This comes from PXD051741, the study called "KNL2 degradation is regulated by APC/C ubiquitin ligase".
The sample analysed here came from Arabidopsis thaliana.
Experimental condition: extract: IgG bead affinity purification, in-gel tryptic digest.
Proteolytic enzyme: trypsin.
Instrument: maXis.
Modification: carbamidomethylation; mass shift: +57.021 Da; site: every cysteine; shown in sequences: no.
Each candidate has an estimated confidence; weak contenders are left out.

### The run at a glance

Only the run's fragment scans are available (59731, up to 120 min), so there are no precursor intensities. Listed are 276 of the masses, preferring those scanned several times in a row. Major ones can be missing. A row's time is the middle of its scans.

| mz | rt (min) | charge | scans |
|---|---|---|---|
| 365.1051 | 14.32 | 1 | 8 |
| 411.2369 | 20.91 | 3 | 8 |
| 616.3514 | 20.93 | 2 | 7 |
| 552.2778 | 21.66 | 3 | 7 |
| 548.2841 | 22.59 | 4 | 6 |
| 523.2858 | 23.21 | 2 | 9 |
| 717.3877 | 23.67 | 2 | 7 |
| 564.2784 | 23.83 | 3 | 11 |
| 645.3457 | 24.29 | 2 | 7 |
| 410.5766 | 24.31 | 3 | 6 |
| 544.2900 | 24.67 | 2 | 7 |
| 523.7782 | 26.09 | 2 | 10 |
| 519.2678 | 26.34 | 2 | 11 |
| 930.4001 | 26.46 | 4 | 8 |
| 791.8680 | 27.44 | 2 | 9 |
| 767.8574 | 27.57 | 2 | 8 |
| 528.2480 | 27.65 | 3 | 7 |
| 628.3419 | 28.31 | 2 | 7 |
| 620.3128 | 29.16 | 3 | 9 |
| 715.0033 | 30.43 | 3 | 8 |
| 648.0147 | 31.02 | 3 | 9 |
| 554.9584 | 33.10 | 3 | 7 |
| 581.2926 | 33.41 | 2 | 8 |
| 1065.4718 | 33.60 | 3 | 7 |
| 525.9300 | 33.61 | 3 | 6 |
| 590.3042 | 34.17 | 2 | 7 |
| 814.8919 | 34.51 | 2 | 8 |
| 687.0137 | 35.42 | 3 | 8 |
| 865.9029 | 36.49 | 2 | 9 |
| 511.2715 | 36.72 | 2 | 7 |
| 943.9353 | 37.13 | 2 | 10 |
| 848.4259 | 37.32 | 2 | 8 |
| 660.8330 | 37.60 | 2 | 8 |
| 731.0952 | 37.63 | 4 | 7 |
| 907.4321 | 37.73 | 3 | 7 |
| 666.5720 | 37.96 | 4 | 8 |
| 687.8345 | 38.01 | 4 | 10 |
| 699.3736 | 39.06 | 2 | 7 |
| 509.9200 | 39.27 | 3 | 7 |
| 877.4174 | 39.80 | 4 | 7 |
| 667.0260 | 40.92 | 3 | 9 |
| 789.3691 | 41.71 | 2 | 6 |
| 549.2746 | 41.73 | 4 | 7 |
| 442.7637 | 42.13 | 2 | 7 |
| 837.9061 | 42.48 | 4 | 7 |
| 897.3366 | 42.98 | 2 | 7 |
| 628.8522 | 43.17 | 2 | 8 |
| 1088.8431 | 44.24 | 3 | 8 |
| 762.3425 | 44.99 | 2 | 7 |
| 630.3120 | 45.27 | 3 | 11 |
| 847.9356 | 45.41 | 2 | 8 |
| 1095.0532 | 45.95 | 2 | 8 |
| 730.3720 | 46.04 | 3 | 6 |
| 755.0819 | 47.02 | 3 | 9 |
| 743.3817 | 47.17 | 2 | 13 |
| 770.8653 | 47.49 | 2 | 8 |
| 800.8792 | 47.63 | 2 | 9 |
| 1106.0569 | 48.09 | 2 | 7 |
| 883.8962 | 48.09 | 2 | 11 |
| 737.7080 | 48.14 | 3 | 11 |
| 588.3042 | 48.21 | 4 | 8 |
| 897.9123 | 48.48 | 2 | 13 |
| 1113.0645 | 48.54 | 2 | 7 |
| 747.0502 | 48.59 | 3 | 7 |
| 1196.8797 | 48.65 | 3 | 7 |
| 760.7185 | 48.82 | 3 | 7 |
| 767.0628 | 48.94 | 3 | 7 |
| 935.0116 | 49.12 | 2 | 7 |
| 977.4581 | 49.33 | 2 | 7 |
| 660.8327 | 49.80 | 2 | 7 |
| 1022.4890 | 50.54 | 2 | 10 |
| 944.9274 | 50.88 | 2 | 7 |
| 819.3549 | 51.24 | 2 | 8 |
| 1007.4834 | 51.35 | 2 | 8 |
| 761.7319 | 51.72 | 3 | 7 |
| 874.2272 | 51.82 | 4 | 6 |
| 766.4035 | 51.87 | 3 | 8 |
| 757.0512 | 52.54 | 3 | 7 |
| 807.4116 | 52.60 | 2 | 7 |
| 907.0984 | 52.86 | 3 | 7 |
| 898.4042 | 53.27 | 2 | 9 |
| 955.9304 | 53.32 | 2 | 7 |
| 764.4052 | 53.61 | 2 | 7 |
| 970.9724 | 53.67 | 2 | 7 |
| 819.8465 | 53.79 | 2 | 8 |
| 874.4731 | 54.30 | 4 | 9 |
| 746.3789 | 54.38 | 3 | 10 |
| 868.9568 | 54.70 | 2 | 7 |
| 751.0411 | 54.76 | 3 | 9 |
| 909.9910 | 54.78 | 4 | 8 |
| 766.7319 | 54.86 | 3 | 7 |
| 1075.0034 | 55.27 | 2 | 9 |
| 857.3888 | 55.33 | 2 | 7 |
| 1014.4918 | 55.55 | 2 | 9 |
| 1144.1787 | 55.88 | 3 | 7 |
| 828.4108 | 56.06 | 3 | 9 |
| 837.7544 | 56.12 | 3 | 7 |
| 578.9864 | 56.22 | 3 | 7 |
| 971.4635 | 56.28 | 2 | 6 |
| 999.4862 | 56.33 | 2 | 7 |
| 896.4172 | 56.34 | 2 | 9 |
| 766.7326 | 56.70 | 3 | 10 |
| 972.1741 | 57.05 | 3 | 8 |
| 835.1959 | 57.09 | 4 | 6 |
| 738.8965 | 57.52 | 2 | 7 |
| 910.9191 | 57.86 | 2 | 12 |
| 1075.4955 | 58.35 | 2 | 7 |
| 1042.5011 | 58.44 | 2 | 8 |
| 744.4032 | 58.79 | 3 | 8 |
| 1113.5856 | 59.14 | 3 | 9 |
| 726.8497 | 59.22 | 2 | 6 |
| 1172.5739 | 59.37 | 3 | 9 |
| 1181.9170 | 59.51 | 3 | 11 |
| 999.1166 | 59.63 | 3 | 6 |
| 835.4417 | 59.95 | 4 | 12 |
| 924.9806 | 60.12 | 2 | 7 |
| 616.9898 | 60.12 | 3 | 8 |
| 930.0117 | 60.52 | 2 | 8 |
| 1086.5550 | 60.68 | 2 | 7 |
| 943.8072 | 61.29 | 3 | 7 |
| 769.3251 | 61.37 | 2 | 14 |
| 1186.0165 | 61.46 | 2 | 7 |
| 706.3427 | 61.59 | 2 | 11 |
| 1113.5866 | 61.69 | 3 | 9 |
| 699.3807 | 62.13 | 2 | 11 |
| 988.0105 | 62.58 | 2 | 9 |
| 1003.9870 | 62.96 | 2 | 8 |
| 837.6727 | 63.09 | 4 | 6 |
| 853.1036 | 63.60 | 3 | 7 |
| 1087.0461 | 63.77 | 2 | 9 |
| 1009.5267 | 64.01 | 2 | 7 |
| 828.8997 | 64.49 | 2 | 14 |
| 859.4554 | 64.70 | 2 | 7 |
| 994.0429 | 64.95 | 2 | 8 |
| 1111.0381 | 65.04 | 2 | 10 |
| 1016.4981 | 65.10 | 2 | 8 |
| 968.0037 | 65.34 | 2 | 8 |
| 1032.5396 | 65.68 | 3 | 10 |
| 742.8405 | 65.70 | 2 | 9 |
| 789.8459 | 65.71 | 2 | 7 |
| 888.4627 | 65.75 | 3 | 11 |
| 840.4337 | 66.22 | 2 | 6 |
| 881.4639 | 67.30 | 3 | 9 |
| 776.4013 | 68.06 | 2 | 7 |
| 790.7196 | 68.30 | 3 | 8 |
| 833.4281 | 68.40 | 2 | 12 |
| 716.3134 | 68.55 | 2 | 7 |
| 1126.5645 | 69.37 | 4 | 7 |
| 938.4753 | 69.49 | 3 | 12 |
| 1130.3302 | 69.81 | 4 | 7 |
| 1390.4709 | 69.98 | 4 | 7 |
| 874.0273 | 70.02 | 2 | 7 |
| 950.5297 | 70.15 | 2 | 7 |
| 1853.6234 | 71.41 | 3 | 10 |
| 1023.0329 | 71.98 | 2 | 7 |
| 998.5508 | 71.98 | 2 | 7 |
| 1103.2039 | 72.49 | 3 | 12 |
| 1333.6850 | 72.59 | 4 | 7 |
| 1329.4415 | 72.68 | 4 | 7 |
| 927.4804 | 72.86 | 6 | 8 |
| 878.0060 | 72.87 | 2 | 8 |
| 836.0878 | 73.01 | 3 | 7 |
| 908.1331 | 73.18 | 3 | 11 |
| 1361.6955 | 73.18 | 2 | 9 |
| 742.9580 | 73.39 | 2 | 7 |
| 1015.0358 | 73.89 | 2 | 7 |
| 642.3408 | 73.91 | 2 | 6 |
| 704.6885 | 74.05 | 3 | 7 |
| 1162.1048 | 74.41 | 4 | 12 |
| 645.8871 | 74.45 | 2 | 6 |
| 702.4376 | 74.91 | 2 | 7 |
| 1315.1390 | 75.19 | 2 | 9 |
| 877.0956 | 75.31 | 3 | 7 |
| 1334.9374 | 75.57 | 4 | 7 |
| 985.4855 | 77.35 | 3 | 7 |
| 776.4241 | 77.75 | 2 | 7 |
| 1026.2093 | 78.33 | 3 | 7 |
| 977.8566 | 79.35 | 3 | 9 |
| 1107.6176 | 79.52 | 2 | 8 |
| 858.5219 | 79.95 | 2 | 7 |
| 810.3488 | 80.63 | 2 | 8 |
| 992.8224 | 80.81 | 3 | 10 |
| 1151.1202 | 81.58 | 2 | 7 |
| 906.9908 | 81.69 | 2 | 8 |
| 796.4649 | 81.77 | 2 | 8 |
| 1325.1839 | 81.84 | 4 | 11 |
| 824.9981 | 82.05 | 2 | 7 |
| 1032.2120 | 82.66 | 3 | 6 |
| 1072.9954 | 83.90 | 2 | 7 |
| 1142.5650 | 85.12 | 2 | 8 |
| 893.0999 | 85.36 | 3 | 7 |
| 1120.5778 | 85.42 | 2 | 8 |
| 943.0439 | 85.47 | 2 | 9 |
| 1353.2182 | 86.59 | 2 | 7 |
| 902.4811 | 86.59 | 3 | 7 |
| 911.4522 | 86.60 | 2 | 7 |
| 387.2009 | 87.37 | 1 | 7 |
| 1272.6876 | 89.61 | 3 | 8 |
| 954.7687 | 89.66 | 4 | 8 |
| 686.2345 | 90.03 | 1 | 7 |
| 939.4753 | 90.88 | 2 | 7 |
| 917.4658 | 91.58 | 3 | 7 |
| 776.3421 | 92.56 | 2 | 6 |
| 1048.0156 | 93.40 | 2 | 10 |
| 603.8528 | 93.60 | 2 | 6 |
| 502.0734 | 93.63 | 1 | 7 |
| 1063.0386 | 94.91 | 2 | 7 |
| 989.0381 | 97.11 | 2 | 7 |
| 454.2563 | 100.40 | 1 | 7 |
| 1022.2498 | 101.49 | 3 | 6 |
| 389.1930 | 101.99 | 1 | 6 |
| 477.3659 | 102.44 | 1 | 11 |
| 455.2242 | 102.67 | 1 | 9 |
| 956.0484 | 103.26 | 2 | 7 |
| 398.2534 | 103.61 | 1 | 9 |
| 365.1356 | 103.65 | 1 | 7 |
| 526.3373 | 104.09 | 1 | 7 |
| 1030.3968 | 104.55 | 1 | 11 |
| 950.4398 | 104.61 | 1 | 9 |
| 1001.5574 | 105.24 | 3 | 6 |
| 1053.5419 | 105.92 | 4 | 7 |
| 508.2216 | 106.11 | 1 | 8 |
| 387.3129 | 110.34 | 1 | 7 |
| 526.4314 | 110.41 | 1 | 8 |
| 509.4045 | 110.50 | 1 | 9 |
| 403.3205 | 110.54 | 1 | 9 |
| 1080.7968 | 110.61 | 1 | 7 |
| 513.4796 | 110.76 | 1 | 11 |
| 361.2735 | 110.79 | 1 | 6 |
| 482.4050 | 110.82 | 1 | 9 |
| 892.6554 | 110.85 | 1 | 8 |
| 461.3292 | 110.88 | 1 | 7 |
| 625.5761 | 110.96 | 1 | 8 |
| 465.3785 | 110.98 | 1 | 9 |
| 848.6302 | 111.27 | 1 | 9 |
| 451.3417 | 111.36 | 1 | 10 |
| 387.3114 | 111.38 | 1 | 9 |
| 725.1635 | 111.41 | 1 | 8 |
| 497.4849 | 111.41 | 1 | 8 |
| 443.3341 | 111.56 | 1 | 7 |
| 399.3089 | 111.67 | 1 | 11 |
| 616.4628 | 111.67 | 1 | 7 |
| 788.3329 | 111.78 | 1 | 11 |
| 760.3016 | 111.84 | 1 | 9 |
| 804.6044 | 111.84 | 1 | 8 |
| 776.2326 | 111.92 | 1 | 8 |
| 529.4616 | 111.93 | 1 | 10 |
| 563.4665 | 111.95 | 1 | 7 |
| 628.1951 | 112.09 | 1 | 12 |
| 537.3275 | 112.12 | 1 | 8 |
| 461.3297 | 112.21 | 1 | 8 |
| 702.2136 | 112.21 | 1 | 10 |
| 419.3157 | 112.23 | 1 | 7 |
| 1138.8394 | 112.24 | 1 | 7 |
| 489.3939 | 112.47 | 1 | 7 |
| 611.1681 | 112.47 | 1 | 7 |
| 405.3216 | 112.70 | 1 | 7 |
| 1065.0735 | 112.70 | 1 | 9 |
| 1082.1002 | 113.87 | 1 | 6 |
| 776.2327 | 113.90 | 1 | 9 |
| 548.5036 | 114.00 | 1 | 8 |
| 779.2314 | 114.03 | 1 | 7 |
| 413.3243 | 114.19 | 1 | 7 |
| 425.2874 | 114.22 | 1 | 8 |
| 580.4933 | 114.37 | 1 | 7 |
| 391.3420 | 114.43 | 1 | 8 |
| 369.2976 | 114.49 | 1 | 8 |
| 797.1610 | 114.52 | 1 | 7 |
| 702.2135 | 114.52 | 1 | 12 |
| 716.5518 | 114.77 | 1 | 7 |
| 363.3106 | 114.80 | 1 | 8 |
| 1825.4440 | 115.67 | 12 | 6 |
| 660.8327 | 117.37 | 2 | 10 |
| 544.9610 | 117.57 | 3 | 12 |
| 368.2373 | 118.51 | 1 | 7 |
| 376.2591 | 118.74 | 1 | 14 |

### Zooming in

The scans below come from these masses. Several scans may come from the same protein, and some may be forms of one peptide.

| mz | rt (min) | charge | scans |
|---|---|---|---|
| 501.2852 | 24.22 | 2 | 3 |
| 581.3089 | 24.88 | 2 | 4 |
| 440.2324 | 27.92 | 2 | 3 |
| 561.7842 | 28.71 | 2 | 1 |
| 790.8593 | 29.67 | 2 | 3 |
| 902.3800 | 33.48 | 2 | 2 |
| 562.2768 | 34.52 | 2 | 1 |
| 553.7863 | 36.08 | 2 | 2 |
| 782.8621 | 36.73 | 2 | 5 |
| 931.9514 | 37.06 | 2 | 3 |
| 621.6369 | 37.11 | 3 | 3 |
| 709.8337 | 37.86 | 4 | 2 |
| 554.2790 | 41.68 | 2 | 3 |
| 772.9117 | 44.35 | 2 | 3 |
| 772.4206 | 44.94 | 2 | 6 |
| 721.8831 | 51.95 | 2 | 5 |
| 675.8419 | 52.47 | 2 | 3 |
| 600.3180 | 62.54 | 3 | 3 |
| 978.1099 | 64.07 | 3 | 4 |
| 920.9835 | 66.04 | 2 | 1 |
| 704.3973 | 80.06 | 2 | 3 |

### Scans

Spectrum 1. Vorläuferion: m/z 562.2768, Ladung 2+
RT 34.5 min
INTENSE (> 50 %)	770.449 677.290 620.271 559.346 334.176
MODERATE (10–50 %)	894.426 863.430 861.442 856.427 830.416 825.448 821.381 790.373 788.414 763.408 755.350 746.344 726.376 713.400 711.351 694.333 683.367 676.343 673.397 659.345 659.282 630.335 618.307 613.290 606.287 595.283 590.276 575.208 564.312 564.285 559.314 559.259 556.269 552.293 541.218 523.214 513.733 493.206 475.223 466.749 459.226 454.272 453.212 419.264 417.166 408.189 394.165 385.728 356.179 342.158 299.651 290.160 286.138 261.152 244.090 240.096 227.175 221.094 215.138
Fragment annotation:
  221.094 b(2)
  334.176 b(3)
  408.189 y(4)
  523.214 y(5)
  556.269 y(6)-CH4SO
  613.290 y(7)-CH4SO
  620.271 y(6)
  677.290 y(7)
  726.376 y(8)-CH4SO
  790.373 y(8)
Candidates, best first:
  YGLIGPN(deam)GM(ox)GK 98%

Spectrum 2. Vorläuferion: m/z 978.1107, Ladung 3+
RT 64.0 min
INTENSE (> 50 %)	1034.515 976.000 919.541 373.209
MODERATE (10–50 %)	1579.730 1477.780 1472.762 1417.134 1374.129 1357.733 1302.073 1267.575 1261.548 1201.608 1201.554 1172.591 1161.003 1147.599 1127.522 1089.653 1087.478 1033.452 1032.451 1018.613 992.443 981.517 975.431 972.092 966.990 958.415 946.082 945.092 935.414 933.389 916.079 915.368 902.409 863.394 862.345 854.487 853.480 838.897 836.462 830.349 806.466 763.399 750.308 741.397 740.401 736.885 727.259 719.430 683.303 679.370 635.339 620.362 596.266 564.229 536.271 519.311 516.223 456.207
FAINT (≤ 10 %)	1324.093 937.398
Fragment annotation: none made
Candidates, best first: unassigned

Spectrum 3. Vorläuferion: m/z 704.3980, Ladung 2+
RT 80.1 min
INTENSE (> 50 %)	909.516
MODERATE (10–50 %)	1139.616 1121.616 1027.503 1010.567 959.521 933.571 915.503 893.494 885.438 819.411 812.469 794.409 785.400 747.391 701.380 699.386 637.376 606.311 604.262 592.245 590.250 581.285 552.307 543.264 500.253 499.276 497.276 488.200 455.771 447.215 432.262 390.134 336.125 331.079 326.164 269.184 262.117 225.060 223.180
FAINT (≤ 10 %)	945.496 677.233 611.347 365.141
Fragment annotation: none made
Candidates, best first: unknown

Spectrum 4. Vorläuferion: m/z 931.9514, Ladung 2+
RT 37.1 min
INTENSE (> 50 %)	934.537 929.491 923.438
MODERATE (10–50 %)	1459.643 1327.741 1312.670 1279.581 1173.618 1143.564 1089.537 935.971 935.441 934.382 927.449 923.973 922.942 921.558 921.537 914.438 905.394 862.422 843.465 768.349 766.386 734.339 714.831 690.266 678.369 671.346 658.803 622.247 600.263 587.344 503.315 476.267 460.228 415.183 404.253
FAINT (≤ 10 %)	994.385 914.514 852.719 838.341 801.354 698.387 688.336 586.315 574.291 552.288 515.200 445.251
Fragment annotation:
  404.253 y(4)
  503.315 y(5)
  622.247 b(11)-H2O^2
  690.266 b(6)
  766.386 y(14)^2
  921.537 y(9)
  922.942 p-H2O^2
  923.438 p-NH3^2
  1173.618 y(11)
  1459.643 b(13)
Candidates, best first:
  EAMKDDHDAFTVVIGSK 90%

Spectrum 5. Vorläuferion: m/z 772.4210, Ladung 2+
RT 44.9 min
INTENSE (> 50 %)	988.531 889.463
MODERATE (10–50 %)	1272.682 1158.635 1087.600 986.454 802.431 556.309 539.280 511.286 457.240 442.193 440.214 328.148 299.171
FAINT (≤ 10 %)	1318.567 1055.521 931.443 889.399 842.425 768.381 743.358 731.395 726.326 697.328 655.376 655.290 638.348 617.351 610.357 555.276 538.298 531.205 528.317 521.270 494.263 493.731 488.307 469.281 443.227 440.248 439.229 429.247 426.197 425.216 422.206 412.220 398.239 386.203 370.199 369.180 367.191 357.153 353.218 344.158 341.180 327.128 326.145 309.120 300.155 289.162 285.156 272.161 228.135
Fragment annotation:
  228.135 int(LN)
  272.161 b(3)
  285.156 int(NAV)
  299.171 int(ALN)
  369.180 b(4)-NH3
  386.203 b(4)
  398.239 int(LNAV)
  429.247 a(5)
  439.229 b(5)-H2O
  440.214 b(5)-NH3
  457.240 b(5)
  488.307 y(4)
  528.317 a(6)
  538.298 b(6)-H2O
  539.280 b(6)-NH3
  556.309 b(6)
  617.351 y(5)
  638.348 b(7)-NH3
  655.376 b(7)
  731.395 y(6)
  802.431 y(7)
  889.463 y(8)
  988.531 y(9)
  1087.600 y(10)
  1158.635 y(11)
  1272.682 y(12)
Candidates, best first:
  SALNAVVSANEELVK 99%

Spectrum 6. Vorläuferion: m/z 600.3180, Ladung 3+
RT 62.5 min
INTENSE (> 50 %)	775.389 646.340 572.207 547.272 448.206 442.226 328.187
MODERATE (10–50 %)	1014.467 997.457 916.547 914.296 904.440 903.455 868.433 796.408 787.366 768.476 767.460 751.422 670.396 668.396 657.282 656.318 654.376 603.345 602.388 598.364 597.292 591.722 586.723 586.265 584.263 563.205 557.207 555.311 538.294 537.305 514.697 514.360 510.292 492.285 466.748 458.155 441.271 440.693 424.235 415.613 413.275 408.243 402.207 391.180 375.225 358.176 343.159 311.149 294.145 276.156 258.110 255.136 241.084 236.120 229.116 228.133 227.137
Fragment annotation:
  228.133 b(2)
  229.116 int(ID)
  258.110 int(EQ)
  276.156 y(2)
  328.187 int(IDV)
  343.159 b(3)
  391.180 y(3)
  441.271 int(IDVL)
  442.226 b(4)
  448.206 y(4)
  537.305 b(5)-H2O
  538.294 b(5)-NH3
  547.272 y(5)
  555.311 b(5)
  646.340 y(6)
  668.396 b(6)
  767.460 b(7)
  775.389 y(7)
  903.455 y(8)
  1014.467 y(9)-H2O
Candidates, best first:
  NIDVLLVEQEVVGDEK 99%

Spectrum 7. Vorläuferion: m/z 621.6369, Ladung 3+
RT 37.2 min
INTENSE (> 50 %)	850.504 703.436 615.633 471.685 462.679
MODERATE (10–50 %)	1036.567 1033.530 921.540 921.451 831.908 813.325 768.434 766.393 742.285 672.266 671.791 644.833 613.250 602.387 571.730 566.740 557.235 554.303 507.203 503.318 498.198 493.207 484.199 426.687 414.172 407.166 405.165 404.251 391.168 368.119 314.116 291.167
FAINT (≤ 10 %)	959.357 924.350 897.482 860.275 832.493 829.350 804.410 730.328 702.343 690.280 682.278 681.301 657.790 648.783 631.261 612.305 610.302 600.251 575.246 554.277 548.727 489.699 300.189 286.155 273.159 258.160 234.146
The same neutral mass as scan 4, in a different charge state and at about the same time. The peaks in common include that scan's b(6), y(4), y(5), y(9) and y(14)^2.
Fragment annotation:
  234.146 y(2)
  273.159 y(3)-H2O
  291.167 y(3)
  314.116 b(3)-H2O
  368.119 int(DDH)
  404.251 y(4)
  405.165 b(7)-H2O^2
  414.172 b(7)^2
  462.679 b(8)-H2O^2
  471.685 b(8)^2
  498.198 b(9)-H2O^2
  503.318 y(5)
  507.203 b(9)^2
  557.235 b(5)-H2O
  571.730 b(10)-H2O^2
  575.246 b(5)
  602.387 y(6)
  615.633 p-H2O^3
  631.261 b(11)^2
  644.833 y(12)^2
  671.791 b(12)-H2O^2
  672.266 b(6)-H2O
  690.280 b(6)
  702.343 y(13)^2
  703.436 y(7)
  730.328 b(13)^2
  766.393 y(14)^2
  831.908 y(15)^2
  832.493 y(8)-H2O
  850.504 y(8)
  921.540 y(9)
  924.350 b(8)-H2O
  1036.567 y(10)
Candidates, best first:
  EAMKDDHDAFTVVIGSK 99%

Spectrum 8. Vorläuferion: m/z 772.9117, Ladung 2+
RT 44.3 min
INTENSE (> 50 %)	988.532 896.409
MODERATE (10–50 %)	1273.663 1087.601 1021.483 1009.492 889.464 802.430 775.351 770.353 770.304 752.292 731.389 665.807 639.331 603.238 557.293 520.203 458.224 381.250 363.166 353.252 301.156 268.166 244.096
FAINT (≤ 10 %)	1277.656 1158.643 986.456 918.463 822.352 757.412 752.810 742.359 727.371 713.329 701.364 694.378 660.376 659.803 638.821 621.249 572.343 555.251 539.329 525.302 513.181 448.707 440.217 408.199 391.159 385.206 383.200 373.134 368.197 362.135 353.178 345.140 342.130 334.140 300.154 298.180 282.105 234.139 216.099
Against scan 5, this peptide measures about 0.98 Da heavier. The peaks in common include that scan's y(6), y(7), y(8), y(9), y(10) and y(11). Moved by the same mass: scan 5's b(5) to 458.224, b(6) to 557.293, y(12) to 1273.663.
Fragment annotation:
  300.154 int(ALN(deam))
  373.134 int(NEE)
  385.206 int(N(deam)AVV)
  440.217 b(5)-H2O
  458.224 b(5)
  557.293 b(6)
  639.331 b(7)-NH3
  731.389 y(6)
  802.430 y(7)
  889.464 y(8)
  988.532 y(9)
  1087.601 y(10)
  1158.643 y(11)
  1273.663 y(12)
Candidates, best first:
  SALN(deam)AVVSANEELVK 98%

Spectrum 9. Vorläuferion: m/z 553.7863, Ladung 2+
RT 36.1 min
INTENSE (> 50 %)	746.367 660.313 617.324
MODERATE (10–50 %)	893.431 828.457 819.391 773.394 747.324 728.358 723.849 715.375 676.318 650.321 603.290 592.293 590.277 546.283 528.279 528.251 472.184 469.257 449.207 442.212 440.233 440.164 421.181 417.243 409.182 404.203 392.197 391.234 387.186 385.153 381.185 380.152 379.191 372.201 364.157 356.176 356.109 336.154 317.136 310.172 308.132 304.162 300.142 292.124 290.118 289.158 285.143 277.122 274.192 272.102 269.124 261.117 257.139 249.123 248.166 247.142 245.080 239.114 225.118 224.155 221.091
Relative to scan 1, this peptide measures about 16.98 Da lighter. The peaks in common include scan 1's b(2). Moved by the same mass: that scan's y(6) to 603.290, y(7) to 660.313, y(8) to 773.394.
Fragment annotation:
  221.091 b(2)
  392.197 y(4)
  603.290 y(6)
  660.313 y(7)
  715.375 b(7)
  773.394 y(8)
Candidates, best first:
  YGLIGPNGMGK 99%

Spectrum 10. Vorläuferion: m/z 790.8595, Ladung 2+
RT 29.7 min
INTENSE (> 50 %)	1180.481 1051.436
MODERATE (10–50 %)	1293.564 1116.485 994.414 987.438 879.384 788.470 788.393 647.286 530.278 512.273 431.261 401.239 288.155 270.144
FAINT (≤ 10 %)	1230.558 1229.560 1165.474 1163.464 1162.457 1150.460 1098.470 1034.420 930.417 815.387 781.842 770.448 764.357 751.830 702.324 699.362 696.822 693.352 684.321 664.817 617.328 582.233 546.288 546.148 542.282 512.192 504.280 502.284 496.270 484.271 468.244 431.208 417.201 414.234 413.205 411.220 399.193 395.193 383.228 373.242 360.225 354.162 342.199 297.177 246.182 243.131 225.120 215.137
Fragment annotation:
  246.182 y(2)
  270.144 b(3)-H2O
  288.155 b(3)
  360.225 y(3)
  373.242 a(4)
  383.228 b(4)-H2O
  401.239 b(4)
  414.234 y(4)-NH3
  431.261 y(4)
  502.284 a(5)
  512.273 b(5)-H2O
  530.278 b(5)
  546.288 y(5)
  582.233 y(11)-NH3^2
  617.328 y(6)
  647.286 y(12)^2
  664.817 y(13)-CH4SO^2
  684.321 b(7)-H2O
  696.822 y(13)^2
  702.324 b(7)
  764.357 y(7)
  781.842 p-H2O^2
  815.387 y(8)-CH4SO
  879.384 y(8)
  930.417 y(9)-CH4SO
  987.438 y(10)-CH4SO
  994.414 y(9)
  1034.420 y(10)-NH3
  1051.436 y(10)
  1116.485 y(11)-CH4SO
  1150.460 b(11)
  1162.457 y(11)-H2O
  1163.464 y(11)-NH3
  1180.481 y(11)
  1229.560 y(12)-CH4SO
  1230.558 y(12)-CH4SO isotope
  1293.564 y(12)
Candidates, best first:
  TSVLEGDDM(ox)ADANVK 99%

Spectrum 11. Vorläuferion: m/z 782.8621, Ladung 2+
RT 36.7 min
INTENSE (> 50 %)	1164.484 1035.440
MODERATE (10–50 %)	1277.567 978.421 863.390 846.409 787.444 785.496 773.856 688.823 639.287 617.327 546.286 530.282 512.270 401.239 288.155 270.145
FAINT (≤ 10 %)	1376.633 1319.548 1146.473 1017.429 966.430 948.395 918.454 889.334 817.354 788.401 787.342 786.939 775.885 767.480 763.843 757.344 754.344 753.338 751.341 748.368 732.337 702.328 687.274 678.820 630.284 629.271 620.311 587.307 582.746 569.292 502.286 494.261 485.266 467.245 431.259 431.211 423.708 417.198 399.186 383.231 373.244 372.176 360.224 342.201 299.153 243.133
Relative to scan 10, this peptide measures about 15.99 Da lighter. Shared peaks include that scan's b(3), b(4), b(5), b(7), y(3), y(4), y(5) and y(6). Shifted by that mass: scan 10's y(7) to 748.368, y(8) to 863.390, y(9) to 978.421, y(10) to 1035.440, y(11) to 1164.484.
Fragment annotation:
  243.133 int(LE)
  270.145 b(3)-H2O
  288.155 b(3)
  342.201 int(VLE)
  360.224 y(3)
  373.244 a(4)
  383.231 b(4)-H2O
  401.239 b(4)
  431.259 y(4)
  502.286 a(5)
  512.270 b(5)-H2O
  530.282 b(5)
  546.286 y(5)
  569.292 b(6)-H2O
  582.746 y(11)^2
  587.307 b(6)
  617.327 y(6)
  630.284 y(12)-H2O^2
  639.287 y(12)^2
  688.823 y(13)^2
  702.328 b(7)
  732.337 y(14)^2
  748.368 y(7)
  773.856 p-H2O^2
  817.354 b(8)
  863.390 y(8)
  948.395 b(9)
  978.421 y(9)
  1017.429 y(10)-H2O
  1035.440 y(10)
  1146.473 y(11)-H2O
  1164.484 y(11)
  1277.567 y(12)
  1319.548 b(13)
  1376.633 y(13)
Candidates, best first:
  TSVLEGDDMADANVK 99%

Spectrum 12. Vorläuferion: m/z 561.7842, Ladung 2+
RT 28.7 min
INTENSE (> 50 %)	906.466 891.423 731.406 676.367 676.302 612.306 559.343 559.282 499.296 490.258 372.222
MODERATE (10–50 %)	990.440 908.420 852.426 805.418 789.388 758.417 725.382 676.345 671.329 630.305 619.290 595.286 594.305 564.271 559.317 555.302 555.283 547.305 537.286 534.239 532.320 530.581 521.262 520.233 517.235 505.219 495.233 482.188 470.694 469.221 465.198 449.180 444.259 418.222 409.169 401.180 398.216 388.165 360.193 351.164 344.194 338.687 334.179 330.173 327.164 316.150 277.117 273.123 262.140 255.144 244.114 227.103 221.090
Relative to scan 1, the neutral mass is about 0.99 Da lighter. Recurring here: that scan's b(2) and b(3). Shifted by that mass: scan 1's y(6) to 619.290, y(7) to 676.302, y(8) to 789.388.
Fragment annotation:
  221.090 b(2)
  334.179 b(3)
  351.164 y(3)
  555.283 y(6)-CH4SO
  612.306 y(7)-CH4SO
  619.290 y(6)
  676.302 y(7)
  789.388 y(8)
Candidates, best first:
  YGLIGPNGM(ox)GK 90%

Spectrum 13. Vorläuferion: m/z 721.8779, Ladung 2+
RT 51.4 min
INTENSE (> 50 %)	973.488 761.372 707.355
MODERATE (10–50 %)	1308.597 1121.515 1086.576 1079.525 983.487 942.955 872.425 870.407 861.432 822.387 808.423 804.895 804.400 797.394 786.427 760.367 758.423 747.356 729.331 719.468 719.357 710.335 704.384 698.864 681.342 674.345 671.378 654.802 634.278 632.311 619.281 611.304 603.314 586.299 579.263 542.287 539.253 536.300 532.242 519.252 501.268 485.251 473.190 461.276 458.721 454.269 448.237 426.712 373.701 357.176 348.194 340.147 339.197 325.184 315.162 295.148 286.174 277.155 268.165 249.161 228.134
Fragment annotation:
  228.134 b(2)
  340.147 b(3)-NH3
  357.176 b(3)
  603.314 y(5)
  674.345 y(6)
  973.488 y(9)
  1086.576 y(10)
Candidates, best first:
  NLELGEIAGEELR 90%

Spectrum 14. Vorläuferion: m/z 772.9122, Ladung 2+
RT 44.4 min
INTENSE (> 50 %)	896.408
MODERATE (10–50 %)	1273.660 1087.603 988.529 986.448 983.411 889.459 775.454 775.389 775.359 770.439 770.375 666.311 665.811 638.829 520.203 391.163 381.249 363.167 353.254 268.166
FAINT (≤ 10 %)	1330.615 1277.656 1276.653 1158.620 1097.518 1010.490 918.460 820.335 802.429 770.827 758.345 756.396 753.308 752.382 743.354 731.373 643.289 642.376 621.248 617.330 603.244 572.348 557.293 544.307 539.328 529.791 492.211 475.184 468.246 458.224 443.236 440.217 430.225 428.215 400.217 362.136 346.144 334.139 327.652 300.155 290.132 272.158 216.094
Same precursor as scan 8 and at about the same time. Recurring here: scan 8's b(5), b(6), y(7), y(8), y(9), y(10), y(11) and y(12).
Fragment annotation:
  272.158 b(3)
  440.217 b(5)-H2O
  458.224 b(5)
  544.307 y(10)^2
  557.293 b(6)
  802.429 y(7)
  889.459 y(8)
  988.529 y(9)
  1087.603 y(10)
  1158.620 y(11)
  1273.660 y(12)
Candidates, best first:
  SALN(deam)AVVSANEELVK 90%

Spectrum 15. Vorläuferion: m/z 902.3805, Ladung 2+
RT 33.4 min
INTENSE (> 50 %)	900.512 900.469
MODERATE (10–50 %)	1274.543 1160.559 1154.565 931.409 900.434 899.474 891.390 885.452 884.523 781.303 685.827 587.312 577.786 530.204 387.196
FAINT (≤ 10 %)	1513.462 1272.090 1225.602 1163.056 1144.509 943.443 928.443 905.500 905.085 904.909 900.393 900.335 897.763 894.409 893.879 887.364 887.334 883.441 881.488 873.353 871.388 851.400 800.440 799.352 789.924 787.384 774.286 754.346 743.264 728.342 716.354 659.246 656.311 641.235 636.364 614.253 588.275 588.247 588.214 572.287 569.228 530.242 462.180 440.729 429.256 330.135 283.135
Fragment annotation:
  387.196 y(3)
  530.204 b(5)
  588.275 y(5)
  641.235 b(6)-H2O
  659.246 b(6)
  774.286 b(7)
  781.303 y(14)^2
  799.352 y(7)-NH3
  873.353 b(8)
  893.879 p-NH3^2
  931.409 y(8)
  1274.543 y(11)
Candidates, best first:
  LEGDDEDVDEVSNPDR 90%

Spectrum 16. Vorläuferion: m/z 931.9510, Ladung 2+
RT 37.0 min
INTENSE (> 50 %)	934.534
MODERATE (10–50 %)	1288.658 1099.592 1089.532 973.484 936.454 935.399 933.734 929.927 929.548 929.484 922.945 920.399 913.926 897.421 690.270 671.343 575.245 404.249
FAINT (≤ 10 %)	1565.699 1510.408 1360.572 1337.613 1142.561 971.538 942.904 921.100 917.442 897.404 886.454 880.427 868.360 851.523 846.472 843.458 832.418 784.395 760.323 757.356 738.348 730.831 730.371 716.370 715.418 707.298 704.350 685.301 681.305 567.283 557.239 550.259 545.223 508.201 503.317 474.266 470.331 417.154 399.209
Same precursor as scan 4 and at about the same time. The peaks in common include that scan's b(6), y(4) and y(5).
Fragment annotation:
  404.249 y(4)
  503.317 y(5)
  557.239 b(5)-H2O
  575.245 b(5)
  690.270 b(6)
  922.945 p-H2O^2
  1288.658 y(12)
  1360.572 b(12)
Candidates, best first:
  EAMKDDHDAFTVVIGSK 90%

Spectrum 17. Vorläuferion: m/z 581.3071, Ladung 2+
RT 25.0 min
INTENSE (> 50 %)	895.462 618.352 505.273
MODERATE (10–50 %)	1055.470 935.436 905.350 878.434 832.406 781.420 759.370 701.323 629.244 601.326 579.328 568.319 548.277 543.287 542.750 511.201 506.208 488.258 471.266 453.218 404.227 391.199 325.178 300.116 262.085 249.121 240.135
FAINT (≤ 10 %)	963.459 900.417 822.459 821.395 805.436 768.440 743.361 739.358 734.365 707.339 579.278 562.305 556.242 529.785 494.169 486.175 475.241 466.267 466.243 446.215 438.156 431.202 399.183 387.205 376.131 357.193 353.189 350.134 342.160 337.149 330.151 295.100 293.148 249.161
Fragment annotation: none made
Candidates, best first: unknown

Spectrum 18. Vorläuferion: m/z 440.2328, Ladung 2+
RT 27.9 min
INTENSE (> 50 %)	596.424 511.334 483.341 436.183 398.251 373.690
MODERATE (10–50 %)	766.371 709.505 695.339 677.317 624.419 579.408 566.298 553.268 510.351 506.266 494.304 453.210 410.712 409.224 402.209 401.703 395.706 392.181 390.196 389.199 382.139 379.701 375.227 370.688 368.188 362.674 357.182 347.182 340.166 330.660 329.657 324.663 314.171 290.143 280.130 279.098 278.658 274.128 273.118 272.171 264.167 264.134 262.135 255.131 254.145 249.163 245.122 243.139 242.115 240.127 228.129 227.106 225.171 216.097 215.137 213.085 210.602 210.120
Fragment annotation:
  273.118 y(2)-NH3
  290.143 y(2)
  314.171 b(3)
  436.183 y(3)-NH3
  453.210 y(3)
  566.298 y(4)
  677.317 y(5)-H2O
  695.339 y(5)
  766.371 y(6)
Candidates, best first:
  LAELYDR 85%

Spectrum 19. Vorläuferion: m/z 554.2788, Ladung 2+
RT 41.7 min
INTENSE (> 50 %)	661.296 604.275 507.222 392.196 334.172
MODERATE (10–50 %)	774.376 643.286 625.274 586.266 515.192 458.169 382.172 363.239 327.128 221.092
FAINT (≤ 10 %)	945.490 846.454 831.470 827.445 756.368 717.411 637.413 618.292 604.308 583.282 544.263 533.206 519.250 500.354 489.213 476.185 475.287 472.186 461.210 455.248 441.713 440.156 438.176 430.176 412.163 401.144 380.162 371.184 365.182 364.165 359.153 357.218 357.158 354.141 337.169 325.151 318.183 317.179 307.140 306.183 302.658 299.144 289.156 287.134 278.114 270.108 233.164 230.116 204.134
Compared with scan 9, the neutral mass is about 0.99 Da heavier. Recurring here: scan 9's b(2) and y(4). Moved by the same mass: scan 9's y(6) to 604.275, y(7) to 661.296, y(8) to 774.376.
Fragment annotation:
  204.134 y(2)
  221.092 b(2)
  270.108 int(GPN(deam))
  306.183 a(3)
  327.128 int(GPN(deam)G)
  334.172 b(3)
  392.196 y(4)
  458.169 int(PN(deam)GMG)
  507.222 y(5)
  604.275 y(6)
  661.296 y(7)
  774.376 y(8)
Candidates, best first:
  YGLIGPN(deam)GMGK 98%

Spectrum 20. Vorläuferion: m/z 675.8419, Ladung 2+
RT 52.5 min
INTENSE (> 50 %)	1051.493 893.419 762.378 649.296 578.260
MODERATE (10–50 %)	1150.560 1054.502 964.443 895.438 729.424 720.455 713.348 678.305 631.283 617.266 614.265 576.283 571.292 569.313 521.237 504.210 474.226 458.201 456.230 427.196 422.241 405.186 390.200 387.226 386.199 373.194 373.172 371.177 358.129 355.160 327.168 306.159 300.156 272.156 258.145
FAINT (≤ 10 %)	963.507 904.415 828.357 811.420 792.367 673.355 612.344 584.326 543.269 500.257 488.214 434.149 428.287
Fragment annotation:
  258.145 y(2)-NH3
  373.172 y(3)-NH3
  387.226 b(4)
  390.200 y(3)
  474.226 y(9)-NH3^2
  504.210 y(4)-NH3
  521.237 y(4)
  571.292 b(6)-H2O
  578.260 y(5)
  631.283 y(6)-H2O
  649.296 y(6)
  762.378 y(7)
  893.419 y(8)
  964.443 y(9)
  1051.493 y(10)
  1150.560 y(11)
Candidates, best first:
  LSVSAMLAGMDQK 99%

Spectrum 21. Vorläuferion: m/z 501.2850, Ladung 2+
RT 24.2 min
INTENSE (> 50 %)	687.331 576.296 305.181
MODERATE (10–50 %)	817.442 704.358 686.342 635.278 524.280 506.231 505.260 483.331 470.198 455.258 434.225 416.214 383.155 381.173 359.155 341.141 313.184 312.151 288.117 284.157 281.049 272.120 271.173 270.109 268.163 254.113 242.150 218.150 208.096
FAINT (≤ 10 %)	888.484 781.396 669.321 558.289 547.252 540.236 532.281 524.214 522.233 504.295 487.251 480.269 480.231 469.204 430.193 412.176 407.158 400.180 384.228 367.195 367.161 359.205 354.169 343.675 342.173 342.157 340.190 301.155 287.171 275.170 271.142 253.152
Fragment annotation:
  218.150 y(2)
  242.150 int(LQ)
  270.109 int(AES-H2O)
  271.142 int(QAA)
  287.171 y(3)-H2O
  288.117 int(AES)
  305.181 y(3)
  343.675 y(7)-H2O^2
  359.155 int(AAES)
  400.180 int(QAAE)
  416.214 y(4)-H2O
  434.225 y(4)
  487.251 y(5)-H2O
  505.260 y(5)
  558.289 y(6)-H2O
  576.296 y(6)
  686.342 y(7)-H2O
  687.331 y(7)-NH3
  704.358 y(7)
  817.442 y(8)
  888.484 y(9)
Candidates, best first:
  LALQAAESAK 99%

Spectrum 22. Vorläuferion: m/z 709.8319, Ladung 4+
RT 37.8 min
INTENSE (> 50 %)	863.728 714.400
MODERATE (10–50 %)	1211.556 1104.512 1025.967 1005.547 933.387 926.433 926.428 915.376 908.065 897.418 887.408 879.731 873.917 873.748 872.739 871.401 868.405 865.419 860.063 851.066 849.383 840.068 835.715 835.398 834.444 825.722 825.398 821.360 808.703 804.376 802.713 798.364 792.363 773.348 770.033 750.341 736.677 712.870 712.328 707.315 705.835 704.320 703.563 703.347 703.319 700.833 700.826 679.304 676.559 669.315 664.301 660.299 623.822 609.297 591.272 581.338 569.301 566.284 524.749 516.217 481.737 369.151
Fragment annotation: none made
Candidates, best first: no confident match

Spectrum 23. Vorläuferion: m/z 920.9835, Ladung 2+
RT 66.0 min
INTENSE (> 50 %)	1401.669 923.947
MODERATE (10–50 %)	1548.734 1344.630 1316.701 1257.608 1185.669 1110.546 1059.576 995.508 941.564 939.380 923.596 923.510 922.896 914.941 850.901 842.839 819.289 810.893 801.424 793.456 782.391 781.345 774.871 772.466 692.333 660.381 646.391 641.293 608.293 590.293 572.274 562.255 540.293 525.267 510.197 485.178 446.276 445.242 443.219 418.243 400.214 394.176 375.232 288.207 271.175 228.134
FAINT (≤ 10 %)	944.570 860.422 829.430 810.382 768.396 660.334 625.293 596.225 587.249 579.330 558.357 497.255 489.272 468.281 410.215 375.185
Fragment annotation:
  271.175 y(2)-NH3
  288.207 y(2)
  394.176 b(3)-H2O
  489.272 y(4)
  525.267 b(4)
  772.466 y(7)
  939.380 b(8)-NH3
  1185.669 y(11)
  1316.701 y(12)
Candidates, best first:
  FTYLMNEGILGLSNLR 90%

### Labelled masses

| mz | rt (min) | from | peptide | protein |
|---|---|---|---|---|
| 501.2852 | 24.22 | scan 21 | LALQAAESAK | ABCF4 |
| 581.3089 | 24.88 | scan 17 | unknown | - |
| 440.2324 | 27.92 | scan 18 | LAELYDR | ABCF4 |
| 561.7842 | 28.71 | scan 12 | YGLIGPNGM(ox)GK | ABCF4 |
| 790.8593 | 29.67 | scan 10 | TSVLEGDDM(ox)ADANVK | ABCF4 |
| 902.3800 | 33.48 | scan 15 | LEGDDEDVDEVSNPDR | RH50 |
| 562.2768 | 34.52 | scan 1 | YGLIGPN(deam)GM(ox)GK | ABCF4 |
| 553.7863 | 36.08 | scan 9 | YGLIGPNGMGK | ABCF4 |
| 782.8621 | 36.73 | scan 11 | TSVLEGDDMADANVK | ABCF4 |
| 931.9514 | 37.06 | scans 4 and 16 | EAMKDDHDAFTVVIGSK | ABCF4 |
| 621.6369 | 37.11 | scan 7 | EAMKDDHDAFTVVIGSK | ABCF4 |
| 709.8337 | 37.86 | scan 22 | unknown | - |
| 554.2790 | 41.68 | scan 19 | YGLIGPN(deam)GMGK | ABCF4 |
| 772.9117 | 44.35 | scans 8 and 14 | SALN(deam)AVVSANEELVK | ABCF4 |
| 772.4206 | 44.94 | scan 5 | SALNAVVSANEELVK | ABCF4 |
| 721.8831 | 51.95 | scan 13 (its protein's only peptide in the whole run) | NLELGEIAGEELR | PCMP-H90 (rests on one peptide) |
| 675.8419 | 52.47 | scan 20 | LSVSAMLAGMDQK | ABCF4 |
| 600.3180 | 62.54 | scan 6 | NIDVLLVEQEVVGDEK | ABCF4 |
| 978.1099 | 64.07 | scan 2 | unknown | - |
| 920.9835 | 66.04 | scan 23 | FTYLMNEGILGLSNLR | RH50 |
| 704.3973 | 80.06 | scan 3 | unknown | - |

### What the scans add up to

- Scans 1, 4, 5, 6, 7, 8, 9, 10, 11, 12, 14, 16, 18, 19, 20 and 21: 8 peptides of ABC transporter F family member 4 (ABCF4, Q9M1H3). These scans cover residues 31-43, 119-128, 130-161, 191-201, 218-248 and 280-286 of its 723 residues.
- Scans 15 and 23: 2 peptides of DEAD-box ATP-dependent RNA helicase 50 (RH50, Q8GUG7). These scans cover residues 197-212 and 513-528 of its 781 residues.